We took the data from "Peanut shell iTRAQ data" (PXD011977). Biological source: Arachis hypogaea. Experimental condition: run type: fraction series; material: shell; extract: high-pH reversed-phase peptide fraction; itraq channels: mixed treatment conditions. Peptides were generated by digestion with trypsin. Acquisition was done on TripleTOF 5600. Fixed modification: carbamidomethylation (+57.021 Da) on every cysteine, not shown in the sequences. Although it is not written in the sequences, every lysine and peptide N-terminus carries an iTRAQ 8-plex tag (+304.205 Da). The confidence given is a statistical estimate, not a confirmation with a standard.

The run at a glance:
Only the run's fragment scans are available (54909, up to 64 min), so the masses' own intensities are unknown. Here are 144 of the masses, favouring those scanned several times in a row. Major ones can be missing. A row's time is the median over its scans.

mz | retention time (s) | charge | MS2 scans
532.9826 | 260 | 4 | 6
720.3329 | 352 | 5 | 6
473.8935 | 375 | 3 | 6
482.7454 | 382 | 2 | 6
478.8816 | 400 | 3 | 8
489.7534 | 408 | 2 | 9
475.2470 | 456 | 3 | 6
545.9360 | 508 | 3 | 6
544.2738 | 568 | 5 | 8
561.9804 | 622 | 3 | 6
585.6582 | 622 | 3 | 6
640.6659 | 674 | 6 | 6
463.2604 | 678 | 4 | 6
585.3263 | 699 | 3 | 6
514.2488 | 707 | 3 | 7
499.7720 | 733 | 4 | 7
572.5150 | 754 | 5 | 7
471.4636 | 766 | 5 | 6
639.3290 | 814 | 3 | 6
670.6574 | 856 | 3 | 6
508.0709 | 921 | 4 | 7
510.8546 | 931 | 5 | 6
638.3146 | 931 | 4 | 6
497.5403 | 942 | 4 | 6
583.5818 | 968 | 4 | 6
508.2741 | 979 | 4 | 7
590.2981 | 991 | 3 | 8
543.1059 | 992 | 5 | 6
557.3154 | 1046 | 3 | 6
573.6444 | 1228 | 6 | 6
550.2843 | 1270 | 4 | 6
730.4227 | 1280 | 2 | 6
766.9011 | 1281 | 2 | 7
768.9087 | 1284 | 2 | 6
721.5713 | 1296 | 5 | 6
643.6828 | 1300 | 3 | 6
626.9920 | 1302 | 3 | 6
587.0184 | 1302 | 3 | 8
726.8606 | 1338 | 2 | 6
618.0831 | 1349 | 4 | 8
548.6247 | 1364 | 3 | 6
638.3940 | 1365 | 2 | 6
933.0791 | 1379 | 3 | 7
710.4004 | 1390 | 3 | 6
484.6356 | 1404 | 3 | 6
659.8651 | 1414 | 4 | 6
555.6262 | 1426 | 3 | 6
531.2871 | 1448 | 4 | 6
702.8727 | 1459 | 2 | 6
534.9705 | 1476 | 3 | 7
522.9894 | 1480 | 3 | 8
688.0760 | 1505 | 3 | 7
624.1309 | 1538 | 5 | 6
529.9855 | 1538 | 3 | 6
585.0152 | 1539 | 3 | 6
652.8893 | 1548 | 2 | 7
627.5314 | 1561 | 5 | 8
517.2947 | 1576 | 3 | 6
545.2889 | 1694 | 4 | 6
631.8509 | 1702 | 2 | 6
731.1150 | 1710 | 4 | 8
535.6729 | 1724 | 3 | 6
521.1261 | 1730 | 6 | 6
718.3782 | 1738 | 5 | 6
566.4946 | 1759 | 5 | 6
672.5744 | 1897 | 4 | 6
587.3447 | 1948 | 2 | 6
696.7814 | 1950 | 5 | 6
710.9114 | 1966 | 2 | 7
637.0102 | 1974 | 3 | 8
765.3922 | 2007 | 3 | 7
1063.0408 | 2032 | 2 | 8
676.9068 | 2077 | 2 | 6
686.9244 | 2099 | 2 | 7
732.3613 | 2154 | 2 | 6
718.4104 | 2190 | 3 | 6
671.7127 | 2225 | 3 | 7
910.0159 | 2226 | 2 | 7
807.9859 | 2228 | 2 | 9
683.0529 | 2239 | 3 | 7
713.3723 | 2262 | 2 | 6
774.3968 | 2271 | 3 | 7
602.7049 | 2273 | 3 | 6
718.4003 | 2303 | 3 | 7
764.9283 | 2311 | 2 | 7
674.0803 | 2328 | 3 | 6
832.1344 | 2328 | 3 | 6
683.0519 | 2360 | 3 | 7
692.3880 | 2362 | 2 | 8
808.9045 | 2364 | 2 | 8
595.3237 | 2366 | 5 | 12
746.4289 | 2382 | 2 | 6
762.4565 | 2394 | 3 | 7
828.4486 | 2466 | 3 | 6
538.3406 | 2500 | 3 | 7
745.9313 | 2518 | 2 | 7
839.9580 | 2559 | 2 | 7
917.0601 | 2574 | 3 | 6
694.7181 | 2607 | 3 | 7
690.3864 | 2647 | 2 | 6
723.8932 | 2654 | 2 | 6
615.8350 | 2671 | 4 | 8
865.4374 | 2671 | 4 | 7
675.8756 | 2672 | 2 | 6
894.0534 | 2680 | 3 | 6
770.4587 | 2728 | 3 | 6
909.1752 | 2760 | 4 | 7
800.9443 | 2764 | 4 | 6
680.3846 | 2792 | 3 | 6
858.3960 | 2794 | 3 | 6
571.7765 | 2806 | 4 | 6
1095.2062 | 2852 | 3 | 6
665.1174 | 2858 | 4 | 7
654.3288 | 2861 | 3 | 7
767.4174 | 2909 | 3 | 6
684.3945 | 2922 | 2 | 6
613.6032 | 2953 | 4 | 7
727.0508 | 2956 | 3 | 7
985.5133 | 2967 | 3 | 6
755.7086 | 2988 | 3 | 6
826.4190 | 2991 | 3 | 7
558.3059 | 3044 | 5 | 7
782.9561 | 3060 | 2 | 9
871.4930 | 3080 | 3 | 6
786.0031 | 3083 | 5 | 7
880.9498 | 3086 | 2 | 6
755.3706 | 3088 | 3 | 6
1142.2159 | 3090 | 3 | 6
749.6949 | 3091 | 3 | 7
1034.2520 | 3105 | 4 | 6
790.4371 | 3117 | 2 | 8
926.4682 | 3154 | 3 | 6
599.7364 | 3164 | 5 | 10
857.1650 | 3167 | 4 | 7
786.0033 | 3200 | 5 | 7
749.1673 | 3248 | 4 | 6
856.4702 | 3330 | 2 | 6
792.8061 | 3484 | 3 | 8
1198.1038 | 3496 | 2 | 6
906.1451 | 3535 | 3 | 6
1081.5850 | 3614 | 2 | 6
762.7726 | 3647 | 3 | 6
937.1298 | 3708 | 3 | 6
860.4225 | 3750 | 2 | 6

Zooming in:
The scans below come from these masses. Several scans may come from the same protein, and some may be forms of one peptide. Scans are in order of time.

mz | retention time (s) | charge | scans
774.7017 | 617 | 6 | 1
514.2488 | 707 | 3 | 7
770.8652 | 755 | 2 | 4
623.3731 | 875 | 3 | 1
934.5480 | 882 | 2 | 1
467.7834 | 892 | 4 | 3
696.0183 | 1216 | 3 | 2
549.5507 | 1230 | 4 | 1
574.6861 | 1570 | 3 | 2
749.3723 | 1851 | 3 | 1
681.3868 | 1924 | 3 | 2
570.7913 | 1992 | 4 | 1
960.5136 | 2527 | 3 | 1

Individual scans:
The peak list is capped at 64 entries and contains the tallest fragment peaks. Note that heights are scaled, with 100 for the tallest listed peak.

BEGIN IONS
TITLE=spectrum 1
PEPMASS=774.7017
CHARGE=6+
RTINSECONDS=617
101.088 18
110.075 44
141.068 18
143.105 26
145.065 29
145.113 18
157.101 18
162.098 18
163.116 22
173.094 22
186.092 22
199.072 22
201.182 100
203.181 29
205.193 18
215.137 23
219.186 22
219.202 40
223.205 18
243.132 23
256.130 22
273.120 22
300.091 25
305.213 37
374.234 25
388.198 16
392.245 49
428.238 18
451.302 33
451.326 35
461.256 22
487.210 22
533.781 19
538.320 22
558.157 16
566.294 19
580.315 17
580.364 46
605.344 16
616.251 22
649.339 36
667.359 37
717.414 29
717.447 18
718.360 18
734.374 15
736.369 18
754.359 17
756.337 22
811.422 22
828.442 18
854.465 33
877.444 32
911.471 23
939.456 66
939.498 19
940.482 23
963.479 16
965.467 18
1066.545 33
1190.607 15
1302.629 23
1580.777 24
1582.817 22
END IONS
Matches:
1) SSSTSGQLEGNDSSGEGKDEGTATATSALENPDHHEK - 0.90
Source protein: Band 7 domain-containing protein (Ahy_A02g009817, A0A445EIG7)
Peak identities: 939.46 b7, 392.25 b1, 580.36 y2, 667.36 b4, 305.21 intact tag, 649.34 b4-H2O, 451.33 y1, 854.47 y4, 1066.55 y6, 717.41 y3, 1580.78 y11, 911.47 a7, 273.12 int SGQ, 616.25 int PDHHE, 811.42 b6, 538.32 a3, 939.50 y21+++, 533.78 y6++, 736.37 b5-H2O

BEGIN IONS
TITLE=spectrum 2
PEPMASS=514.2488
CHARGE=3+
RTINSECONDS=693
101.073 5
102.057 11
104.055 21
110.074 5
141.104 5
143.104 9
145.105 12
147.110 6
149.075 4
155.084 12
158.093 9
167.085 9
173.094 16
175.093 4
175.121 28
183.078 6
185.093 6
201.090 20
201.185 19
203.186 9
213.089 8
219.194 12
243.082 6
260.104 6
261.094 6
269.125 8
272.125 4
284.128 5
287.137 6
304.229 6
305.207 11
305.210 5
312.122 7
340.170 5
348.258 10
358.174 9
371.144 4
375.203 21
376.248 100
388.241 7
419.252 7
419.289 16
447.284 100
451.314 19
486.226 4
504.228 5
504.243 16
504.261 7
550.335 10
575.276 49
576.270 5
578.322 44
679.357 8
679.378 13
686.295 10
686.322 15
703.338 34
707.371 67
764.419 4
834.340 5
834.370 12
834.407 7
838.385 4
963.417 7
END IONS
Matches:
1) AAMEMQAEAER - 0.99
Source protein: Band 7 domain-containing protein (Ahy_A02g009817, A0A445EIG7)
Peak identities: 376.25 b1, 447.28 b2, 707.37 b4, 575.28 y5, 578.32 b3, 703.34 y6, 175.12 y1, 104.06 Imm-M, 375.20 y3, 419.29 a2, 504.24 y4, 686.32 y6-NH3, 679.38 a4, 834.37 y7, 348.26 a1, 550.34 a3, 358.17 y3-NH3, 158.09 y1-NH3, 963.42 y8, 287.14 y2-NH3, 260.10 int MQ, 305.21 intact tag, 272.13 int AEA, 486.23 y4-H2O

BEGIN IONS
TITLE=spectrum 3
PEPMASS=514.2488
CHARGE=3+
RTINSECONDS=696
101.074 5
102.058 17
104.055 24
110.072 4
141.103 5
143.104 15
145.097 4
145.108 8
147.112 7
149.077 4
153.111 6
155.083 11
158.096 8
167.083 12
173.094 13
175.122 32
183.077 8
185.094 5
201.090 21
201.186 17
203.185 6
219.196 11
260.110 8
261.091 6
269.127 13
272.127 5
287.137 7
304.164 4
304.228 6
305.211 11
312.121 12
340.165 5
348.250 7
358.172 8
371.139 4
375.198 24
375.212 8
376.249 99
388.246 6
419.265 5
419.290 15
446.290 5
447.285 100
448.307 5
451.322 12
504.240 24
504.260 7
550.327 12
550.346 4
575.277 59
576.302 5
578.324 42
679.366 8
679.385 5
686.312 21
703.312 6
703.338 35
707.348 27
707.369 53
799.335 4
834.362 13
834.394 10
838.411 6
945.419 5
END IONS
The same precursor as scan 2 and at about the same time. The peaks in common include scan 2's b3, b4, y1, y3, y4, y5, y6 and y7.
Matches:
1) AAMEMQAEAER - 0.99
Source protein: Band 7 domain-containing protein (Ahy_A02g009817, A0A445EIG7)
Peak identities: 447.29 b2, 376.25 b1, 575.28 y5, 707.37 b4, 578.32 b3, 703.34 y6, 175.12 y1, 104.06 Imm-M, 504.24 y4, 375.20 y3, 686.31 y6-NH3, 419.29 a2, 834.36 y7, 550.33 a3, 305.21 intact tag, 358.17 y3-NH3, 287.14 y2-NH3, 348.25 a1, 261.09 int ME, 838.41 b5, 945.42 y8-H2O, 304.16 y2

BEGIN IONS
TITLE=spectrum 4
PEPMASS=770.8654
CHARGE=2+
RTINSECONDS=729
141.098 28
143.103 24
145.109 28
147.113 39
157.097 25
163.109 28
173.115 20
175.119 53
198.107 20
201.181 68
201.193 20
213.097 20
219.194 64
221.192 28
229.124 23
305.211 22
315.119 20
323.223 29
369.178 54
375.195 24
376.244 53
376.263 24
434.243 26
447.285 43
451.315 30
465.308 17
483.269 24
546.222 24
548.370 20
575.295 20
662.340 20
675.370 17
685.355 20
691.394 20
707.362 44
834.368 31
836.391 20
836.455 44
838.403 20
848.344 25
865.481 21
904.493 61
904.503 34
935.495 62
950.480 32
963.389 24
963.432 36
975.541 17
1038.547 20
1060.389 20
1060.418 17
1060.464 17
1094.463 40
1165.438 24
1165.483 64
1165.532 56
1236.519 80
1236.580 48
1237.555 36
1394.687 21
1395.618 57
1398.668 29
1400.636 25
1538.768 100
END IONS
The same neutral mass as scan 2, at another charge. Shared peaks include that scan's b1, b2, b4, y1, y3, y7 and y8.
Matches:
1) AAMEMQAEAER - 0.99
Source protein: Band 7 domain-containing protein (Ahy_A02g009817, A0A445EIG7)
Peak identities: 1165.48 y10, 175.12 y1, 376.24 b1, 707.36 b4, 447.29 b2, 1094.46 y9, 1237.56 b9, 963.43 y8, 834.37 y7, 375.20 y3, 305.21 intact tag, 838.40 b5

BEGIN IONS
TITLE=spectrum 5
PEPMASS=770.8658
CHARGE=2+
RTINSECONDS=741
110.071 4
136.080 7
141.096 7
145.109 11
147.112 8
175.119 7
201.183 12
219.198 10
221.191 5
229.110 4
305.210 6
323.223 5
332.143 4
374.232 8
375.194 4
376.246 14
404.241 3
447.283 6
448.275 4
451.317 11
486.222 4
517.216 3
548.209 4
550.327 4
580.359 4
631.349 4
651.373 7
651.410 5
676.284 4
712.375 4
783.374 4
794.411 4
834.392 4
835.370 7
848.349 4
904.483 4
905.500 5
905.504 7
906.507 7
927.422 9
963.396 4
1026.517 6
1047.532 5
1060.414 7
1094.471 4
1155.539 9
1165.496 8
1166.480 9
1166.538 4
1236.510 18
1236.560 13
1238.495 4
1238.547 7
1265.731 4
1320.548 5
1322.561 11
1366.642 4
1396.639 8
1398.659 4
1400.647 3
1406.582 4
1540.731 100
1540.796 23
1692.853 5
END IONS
The same precursor as scan 4 and at about the same time. Recurring here: scan 4's b1, b2, y1, y3, y9 and y10.
Matches:
1) AAMEMQAEAER - 0.90
Source protein: Band 7 domain-containing protein (Ahy_A02g009817, A0A445EIG7)
Peak identities: 1540.73 precursor, 376.25 b1, 1165.50 y10, 175.12 y1, 447.28 b2, 305.21 intact tag, 375.19 y3, 834.39 y7, 1094.47 y9, 486.22 y4-H2O, 1166.54 b8, 1366.64 b10, 550.33 a3

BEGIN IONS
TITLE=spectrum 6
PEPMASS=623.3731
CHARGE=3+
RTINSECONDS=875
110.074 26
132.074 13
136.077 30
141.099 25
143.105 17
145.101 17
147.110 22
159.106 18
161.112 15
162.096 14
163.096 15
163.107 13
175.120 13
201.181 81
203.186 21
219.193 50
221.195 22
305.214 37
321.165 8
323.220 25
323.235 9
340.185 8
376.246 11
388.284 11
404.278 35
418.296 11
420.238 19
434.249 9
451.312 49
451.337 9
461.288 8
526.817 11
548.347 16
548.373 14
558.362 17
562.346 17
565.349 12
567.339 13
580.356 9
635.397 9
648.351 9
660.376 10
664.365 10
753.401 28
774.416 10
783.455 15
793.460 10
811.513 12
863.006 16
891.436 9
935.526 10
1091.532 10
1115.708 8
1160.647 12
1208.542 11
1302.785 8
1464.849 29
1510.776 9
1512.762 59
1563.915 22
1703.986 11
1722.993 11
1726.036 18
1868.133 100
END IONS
Matches:
1) VYADVNVVRPK - 0.98
Source protein: Casein kinase II subunit alpha (Ahy_B01g053050, A0A445AQZ3)
Peak identities: 451.31 y1, 404.28 b1, 136.08 Imm-Y, 1464.85 y10, 753.40 b4, 558.36 y7++, 548.37 y2, 567.34 b2, 1115.71 y7

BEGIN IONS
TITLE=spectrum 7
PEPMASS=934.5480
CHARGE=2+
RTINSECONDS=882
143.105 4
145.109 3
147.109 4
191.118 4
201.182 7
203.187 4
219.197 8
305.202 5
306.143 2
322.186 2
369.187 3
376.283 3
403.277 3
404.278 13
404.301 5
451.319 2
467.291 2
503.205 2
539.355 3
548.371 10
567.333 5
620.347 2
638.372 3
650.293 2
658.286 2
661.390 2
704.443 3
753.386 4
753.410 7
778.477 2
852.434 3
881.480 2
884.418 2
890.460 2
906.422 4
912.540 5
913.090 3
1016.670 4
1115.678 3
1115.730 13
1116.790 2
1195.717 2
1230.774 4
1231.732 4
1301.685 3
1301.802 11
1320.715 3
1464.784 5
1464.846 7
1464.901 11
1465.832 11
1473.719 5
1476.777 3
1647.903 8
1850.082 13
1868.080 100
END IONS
The same neutral mass as scan 6, in a different charge state and at about the same time. Shared peaks include that scan's b1, b2, b4, y1, y2, y7 and y10.
Matches:
1) VYADVNVVRPK - 0.99
Source protein: Casein kinase II subunit alpha (Ahy_B01g053050, A0A445AQZ3)
Peak identities: 1115.73 y7, 404.28 b1, 1301.80 y9, 548.37 y2, 753.41 b4, 1464.85 y10, 567.33 b2, 1016.67 y6, 539.36 a2, 376.28 a1, 638.37 b3, 451.32 y1

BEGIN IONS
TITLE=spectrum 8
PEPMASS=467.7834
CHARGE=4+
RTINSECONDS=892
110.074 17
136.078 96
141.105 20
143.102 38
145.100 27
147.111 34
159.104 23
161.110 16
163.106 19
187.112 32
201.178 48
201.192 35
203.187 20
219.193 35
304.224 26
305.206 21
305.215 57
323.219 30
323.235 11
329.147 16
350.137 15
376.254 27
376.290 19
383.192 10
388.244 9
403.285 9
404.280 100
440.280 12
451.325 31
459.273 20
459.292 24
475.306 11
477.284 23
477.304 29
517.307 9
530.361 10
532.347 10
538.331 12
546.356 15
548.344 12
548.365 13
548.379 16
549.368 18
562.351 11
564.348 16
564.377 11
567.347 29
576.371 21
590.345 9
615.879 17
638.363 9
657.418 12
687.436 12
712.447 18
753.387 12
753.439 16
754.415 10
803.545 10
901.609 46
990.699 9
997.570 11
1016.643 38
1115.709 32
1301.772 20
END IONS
The same neutral mass as scan 6, at another charge and at about the same time. Recurring here: that scan's b1, b2, y2 and y7.
Matches:
1) VYADVNVVRPK - 0.99
Source protein: Casein kinase II subunit alpha (Ahy_B01g053050, A0A445AQZ3)
Peak identities: 404.28 b1, 136.08 Imm-Y, 1016.64 y6, 1115.71 y7, 451.33 y1, 567.35 b2, 1301.77 y9, 376.29 a1, 615.88 y8++, 329.15 int DVN, 350.14 int YAD, 548.37 y2, 687.44 y3-NH3, 803.55 y4, 530.36 y2-H2O

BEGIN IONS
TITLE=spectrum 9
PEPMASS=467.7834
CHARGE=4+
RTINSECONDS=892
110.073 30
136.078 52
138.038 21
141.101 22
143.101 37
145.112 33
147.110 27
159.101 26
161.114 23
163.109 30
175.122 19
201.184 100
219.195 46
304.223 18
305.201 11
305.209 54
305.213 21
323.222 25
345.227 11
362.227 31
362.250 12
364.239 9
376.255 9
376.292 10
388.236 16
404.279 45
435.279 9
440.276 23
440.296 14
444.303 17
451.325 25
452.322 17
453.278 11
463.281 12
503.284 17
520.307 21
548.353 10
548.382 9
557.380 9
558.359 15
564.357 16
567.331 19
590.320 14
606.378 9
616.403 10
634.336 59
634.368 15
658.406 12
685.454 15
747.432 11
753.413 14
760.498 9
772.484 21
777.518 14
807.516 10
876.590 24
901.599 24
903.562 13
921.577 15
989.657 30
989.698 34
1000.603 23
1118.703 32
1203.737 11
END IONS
The same neutral mass as scan 6, in a different charge state and at about the same time. The peaks in common include scan 6's b1, b4 and y7++.
Matches:
1) VYADVNVVRPK - 0.90
Source protein: Casein kinase II subunit alpha (Ahy_B01g053050, A0A445AQZ3)
Peak identities: 136.08 Imm-Y, 404.28 b1, 451.33 y1, 305.21 intact tag, 558.36 y7++, 753.41 b4, 463.28 precursor-H2O++++, 376.29 a1

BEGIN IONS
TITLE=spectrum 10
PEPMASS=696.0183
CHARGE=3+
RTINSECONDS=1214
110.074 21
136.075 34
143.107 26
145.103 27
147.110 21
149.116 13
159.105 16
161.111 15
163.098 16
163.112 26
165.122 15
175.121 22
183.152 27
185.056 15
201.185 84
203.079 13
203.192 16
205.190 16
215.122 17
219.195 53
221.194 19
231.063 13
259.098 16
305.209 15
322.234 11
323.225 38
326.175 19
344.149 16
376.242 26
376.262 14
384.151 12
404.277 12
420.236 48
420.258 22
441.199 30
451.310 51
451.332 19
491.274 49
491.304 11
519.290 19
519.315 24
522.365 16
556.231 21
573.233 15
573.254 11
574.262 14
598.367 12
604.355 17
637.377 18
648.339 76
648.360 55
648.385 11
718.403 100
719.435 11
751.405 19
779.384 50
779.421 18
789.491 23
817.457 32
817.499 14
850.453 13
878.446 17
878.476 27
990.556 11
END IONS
Matches:
1) DVEMVLNNDDDAK - 0.99
Source protein: DNA polymerase alpha subunit B (Ahy_B10g101636, A0A444X037)
Peak identities: 648.36 b3, 451.31 y1, 779.38 b4, 420.24 b1, 519.32 b2, 637.38 y3, 878.45 b5, 522.37 y2, 305.21 intact tag, 850.45 a5, 491.30 a2

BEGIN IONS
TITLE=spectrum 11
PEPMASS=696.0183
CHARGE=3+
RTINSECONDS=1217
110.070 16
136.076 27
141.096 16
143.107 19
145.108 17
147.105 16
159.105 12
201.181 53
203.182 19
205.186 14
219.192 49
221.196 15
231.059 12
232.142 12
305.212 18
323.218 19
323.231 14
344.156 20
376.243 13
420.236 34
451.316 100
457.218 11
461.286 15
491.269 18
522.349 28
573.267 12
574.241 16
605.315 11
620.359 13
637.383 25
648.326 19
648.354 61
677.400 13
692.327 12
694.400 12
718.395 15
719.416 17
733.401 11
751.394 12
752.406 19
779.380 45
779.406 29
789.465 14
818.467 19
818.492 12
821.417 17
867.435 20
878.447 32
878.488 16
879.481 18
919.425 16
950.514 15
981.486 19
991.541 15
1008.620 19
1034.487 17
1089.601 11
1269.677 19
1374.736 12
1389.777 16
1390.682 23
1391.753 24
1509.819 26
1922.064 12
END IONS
The same precursor as scan 10 and at about the same time. Shared peaks include scan 10's b1, b3, b4, b5, y1 and y3.
Matches:
1) DVEMVLNNDDDAK - 0.99
Source protein: DNA polymerase alpha subunit B (Ahy_B10g101636, A0A444X037)
Peak identities: 451.32 y1, 648.35 b3, 779.38 b4, 420.24 b1, 878.45 b5, 522.35 y2, 637.38 y3, 867.44 y5, 752.41 y4, 981.49 y6, 305.21 intact tag, 991.54 b6, 620.36 a3, 751.39 a4

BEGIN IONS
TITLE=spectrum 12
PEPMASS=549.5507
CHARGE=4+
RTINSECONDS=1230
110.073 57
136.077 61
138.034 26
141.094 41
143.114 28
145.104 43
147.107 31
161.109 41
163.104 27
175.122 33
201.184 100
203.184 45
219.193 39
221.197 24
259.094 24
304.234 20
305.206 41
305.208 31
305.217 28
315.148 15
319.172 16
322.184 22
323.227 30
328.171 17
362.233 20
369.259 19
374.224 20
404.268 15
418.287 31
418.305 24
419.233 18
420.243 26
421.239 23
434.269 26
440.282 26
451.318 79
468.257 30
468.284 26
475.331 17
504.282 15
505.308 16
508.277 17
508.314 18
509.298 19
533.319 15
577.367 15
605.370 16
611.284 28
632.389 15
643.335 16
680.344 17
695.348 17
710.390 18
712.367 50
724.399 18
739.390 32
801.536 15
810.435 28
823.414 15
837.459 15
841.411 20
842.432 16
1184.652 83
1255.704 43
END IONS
Matches:
1) KGTSSDAVEGFSVFR - 0.75
Source protein: RNA helicase (Ahy_A06g026015, A0A445CJ69), if the peptide is right
Peak identities: 1184.65 b6, 712.37 y6, 1255.70 b7, 175.12 y1, 305.21 intact tag, 322.18 y2, 841.41 y7, 369.26 b1++, 695.35 y6-NH3, 508.28 y4, 319.17 y5-H2O++, 823.41 y7-H2O

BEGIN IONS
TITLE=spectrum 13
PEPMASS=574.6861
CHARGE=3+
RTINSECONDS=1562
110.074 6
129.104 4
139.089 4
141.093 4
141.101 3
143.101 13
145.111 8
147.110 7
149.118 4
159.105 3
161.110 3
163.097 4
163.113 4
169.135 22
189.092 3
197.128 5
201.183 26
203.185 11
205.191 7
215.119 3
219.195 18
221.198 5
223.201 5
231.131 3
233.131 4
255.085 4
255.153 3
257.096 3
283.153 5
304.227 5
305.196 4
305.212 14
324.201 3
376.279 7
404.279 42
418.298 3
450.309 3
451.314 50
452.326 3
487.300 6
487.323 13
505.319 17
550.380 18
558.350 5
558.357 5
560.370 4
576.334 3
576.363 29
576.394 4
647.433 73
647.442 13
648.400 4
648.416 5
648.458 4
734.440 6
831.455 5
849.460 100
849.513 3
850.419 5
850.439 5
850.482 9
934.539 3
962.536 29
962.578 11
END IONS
Matches:
1) VTAASDLIPVK - 0.99
Source protein: Pectinesterase (Ahy_B06g080590, A0A444YIK7)
Peak identities: 849.46 b6, 451.31 y1, 404.28 b1, 962.54 b7, 576.36 b3, 550.38 y2, 505.32 b2, 305.21 intact tag, 487.32 b2-H2O, 647.44 y3, 376.28 a1, 734.44 b5, 197.13 int PV, 558.36 b3-H2O, 831.46 b6-H2O

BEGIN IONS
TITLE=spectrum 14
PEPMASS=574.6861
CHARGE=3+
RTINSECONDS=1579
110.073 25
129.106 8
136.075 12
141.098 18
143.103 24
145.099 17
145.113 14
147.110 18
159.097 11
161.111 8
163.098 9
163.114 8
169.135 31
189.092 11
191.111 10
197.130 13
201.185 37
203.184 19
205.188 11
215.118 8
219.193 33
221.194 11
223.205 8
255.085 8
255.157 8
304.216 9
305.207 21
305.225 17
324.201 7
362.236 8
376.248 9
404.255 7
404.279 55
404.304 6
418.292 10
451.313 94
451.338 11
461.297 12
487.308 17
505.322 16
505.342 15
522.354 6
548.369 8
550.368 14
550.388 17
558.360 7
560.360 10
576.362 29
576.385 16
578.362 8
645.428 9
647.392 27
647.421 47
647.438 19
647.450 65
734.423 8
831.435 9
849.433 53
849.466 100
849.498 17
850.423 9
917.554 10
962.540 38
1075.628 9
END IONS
The same precursor as scan 13 and at about the same time. Recurring here: that scan's b2, b3, b5, b6, b7, y1, y2 and y3.
Matches:
1) VTAASDLIPVK - 0.99
Source protein: Pectinesterase (Ahy_B06g080590, A0A444YIK7)
Peak identities: 849.47 b6, 451.31 y1, 404.28 b1, 962.54 b7, 576.36 b3, 647.39 b4, 647.44 y3, 487.31 b2-H2O, 550.39 y2, 505.32 b2, 831.44 b6-H2O, 1075.63 b8, 734.42 b5, 548.37 a3, 558.36 b3-H2O

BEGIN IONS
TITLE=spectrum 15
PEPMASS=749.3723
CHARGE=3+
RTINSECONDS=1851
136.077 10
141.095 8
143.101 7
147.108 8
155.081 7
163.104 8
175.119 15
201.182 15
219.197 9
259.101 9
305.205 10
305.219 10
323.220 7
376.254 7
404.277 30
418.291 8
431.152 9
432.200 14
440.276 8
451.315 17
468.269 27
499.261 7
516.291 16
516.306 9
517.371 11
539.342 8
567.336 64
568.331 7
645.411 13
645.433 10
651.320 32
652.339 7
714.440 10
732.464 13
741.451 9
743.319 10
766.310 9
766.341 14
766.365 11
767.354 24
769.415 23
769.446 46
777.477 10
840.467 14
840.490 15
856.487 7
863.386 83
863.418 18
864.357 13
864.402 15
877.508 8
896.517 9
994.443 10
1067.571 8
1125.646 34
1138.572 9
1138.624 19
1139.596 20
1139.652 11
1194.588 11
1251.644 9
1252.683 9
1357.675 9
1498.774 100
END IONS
Matches: unidentified

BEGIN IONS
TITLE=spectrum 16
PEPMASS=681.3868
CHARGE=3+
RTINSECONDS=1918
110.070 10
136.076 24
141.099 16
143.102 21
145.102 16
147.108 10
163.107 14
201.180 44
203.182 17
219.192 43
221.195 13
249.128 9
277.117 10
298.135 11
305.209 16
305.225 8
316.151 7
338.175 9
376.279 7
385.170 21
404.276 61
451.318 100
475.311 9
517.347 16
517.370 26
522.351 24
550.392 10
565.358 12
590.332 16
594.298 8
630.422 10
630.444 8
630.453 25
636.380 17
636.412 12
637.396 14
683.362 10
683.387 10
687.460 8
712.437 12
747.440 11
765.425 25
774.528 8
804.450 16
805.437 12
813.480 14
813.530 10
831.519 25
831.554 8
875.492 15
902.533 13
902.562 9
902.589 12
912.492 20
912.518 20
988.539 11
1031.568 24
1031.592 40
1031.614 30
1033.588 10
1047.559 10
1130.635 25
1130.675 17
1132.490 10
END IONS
Matches:
1) VLLGSGAEVFENAK - 0.99
Source protein: DUF1990 domain-containing protein (Ahy_B03g068833, A0A445AAX7)
Peak identities: 451.32 y1, 404.28 b1, 1031.61 b8, 517.37 b2, 831.52 b6, 630.45 b3, 522.35 y2, 912.52 y5, 1130.68 b9, 747.44 y4-H2O, 902.56 b7, 687.46 b4, 376.28 a1

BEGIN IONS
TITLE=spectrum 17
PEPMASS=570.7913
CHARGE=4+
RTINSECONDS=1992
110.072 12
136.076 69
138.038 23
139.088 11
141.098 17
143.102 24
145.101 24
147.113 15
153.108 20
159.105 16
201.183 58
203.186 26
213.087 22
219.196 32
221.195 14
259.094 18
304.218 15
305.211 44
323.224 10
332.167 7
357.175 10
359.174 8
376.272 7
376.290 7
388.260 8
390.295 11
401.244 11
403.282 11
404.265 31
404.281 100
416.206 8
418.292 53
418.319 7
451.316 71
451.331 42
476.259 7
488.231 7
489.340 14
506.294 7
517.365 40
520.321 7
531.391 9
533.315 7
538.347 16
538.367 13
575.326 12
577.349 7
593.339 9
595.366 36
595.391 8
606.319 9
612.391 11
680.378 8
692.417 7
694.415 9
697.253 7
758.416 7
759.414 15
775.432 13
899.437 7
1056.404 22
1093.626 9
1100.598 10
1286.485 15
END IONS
Matches: unidentified

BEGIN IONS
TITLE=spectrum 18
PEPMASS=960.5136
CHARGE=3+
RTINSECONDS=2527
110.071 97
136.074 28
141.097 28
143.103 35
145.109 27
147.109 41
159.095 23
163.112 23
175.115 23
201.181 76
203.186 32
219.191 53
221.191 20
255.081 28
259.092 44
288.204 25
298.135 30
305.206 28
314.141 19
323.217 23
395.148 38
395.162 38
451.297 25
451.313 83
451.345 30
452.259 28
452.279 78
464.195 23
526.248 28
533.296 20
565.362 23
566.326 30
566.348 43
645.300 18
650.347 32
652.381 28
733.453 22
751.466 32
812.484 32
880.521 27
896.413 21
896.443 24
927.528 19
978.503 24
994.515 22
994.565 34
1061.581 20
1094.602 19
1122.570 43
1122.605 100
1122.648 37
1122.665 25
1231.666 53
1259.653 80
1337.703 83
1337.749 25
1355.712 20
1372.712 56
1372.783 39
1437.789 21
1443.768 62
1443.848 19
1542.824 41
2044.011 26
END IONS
Matches:
1) FISVENQHLAVPEAIDFVDK - 0.99
Source protein: Casein kinase II subunit alpha (Ahy_B01g053050, A0A445AQZ3)
Peak identities: 1122.61 b7, 110.07 Imm-H, 451.31 y1, 1337.70 y9, 1259.65 b8, 452.28 b1, 1443.77 b10, 1231.67 a8, 566.35 y2, 994.57 b6, 812.48 y4, 751.47 b4, 526.25 int PEAID, 880.52 b5, 565.36 b2, 733.45 b4-H2O, 1355.71 b9-NH3, 1094.60 y7-NH3

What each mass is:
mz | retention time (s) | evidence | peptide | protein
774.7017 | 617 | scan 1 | SSSTSGQLEGNDSSGEGKDEGTATATSALENPDHHEK | Band 7 domain-containing protein (A0A445EIG7)
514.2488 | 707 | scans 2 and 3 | AAMEMQAEAER | Band 7 domain-containing protein (A0A445EIG7)
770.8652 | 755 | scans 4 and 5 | AAMEMQAEAER | Band 7 domain-containing protein (A0A445EIG7)
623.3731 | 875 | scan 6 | VYADVNVVRPK | Casein kinase II subunit alpha (A0A445AQZ3)
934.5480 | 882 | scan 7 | VYADVNVVRPK | Casein kinase II subunit alpha (A0A445AQZ3)
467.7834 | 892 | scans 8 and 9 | VYADVNVVRPK | Casein kinase II subunit alpha (A0A445AQZ3)
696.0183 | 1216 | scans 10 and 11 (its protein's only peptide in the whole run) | DVEMVLNNDDDAK | DNA polymerase alpha subunit B (A0A444X037) (rests on one peptide)
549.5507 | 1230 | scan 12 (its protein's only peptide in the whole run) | KGTSSDAVEGFSVFR (uncertain) | RNA helicase (A0A445CJ69), if the peptide is right (rests on one peptide)
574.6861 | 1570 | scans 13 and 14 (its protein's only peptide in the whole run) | VTAASDLIPVK | Pectinesterase (A0A444YIK7) (rests on one peptide)
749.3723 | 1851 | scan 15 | unassigned | -
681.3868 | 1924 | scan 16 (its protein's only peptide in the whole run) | VLLGSGAEVFENAK | DUF1990 domain-containing protein (A0A445AAX7) (rests on one peptide)
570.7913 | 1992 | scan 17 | unassigned | -
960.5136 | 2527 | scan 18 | FISVENQHLAVPEAIDFVDK | Casein kinase II subunit alpha (A0A445AQZ3)

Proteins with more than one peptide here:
- Scans 1, 2, 3, 4 and 5: 2 peptides of Band 7 domain-containing protein (Ahy_A02g009817, A0A445EIG7). These scans cover residues 235-245 and 364-400 of its 412 residues.
- Scans 6, 7, 8, 9 and 18: 2 peptides of Casein kinase II subunit alpha (Ahy_B01g053050, A0A445AQZ3). These scans cover residues 91-101 and 380-399 of its 453 residues.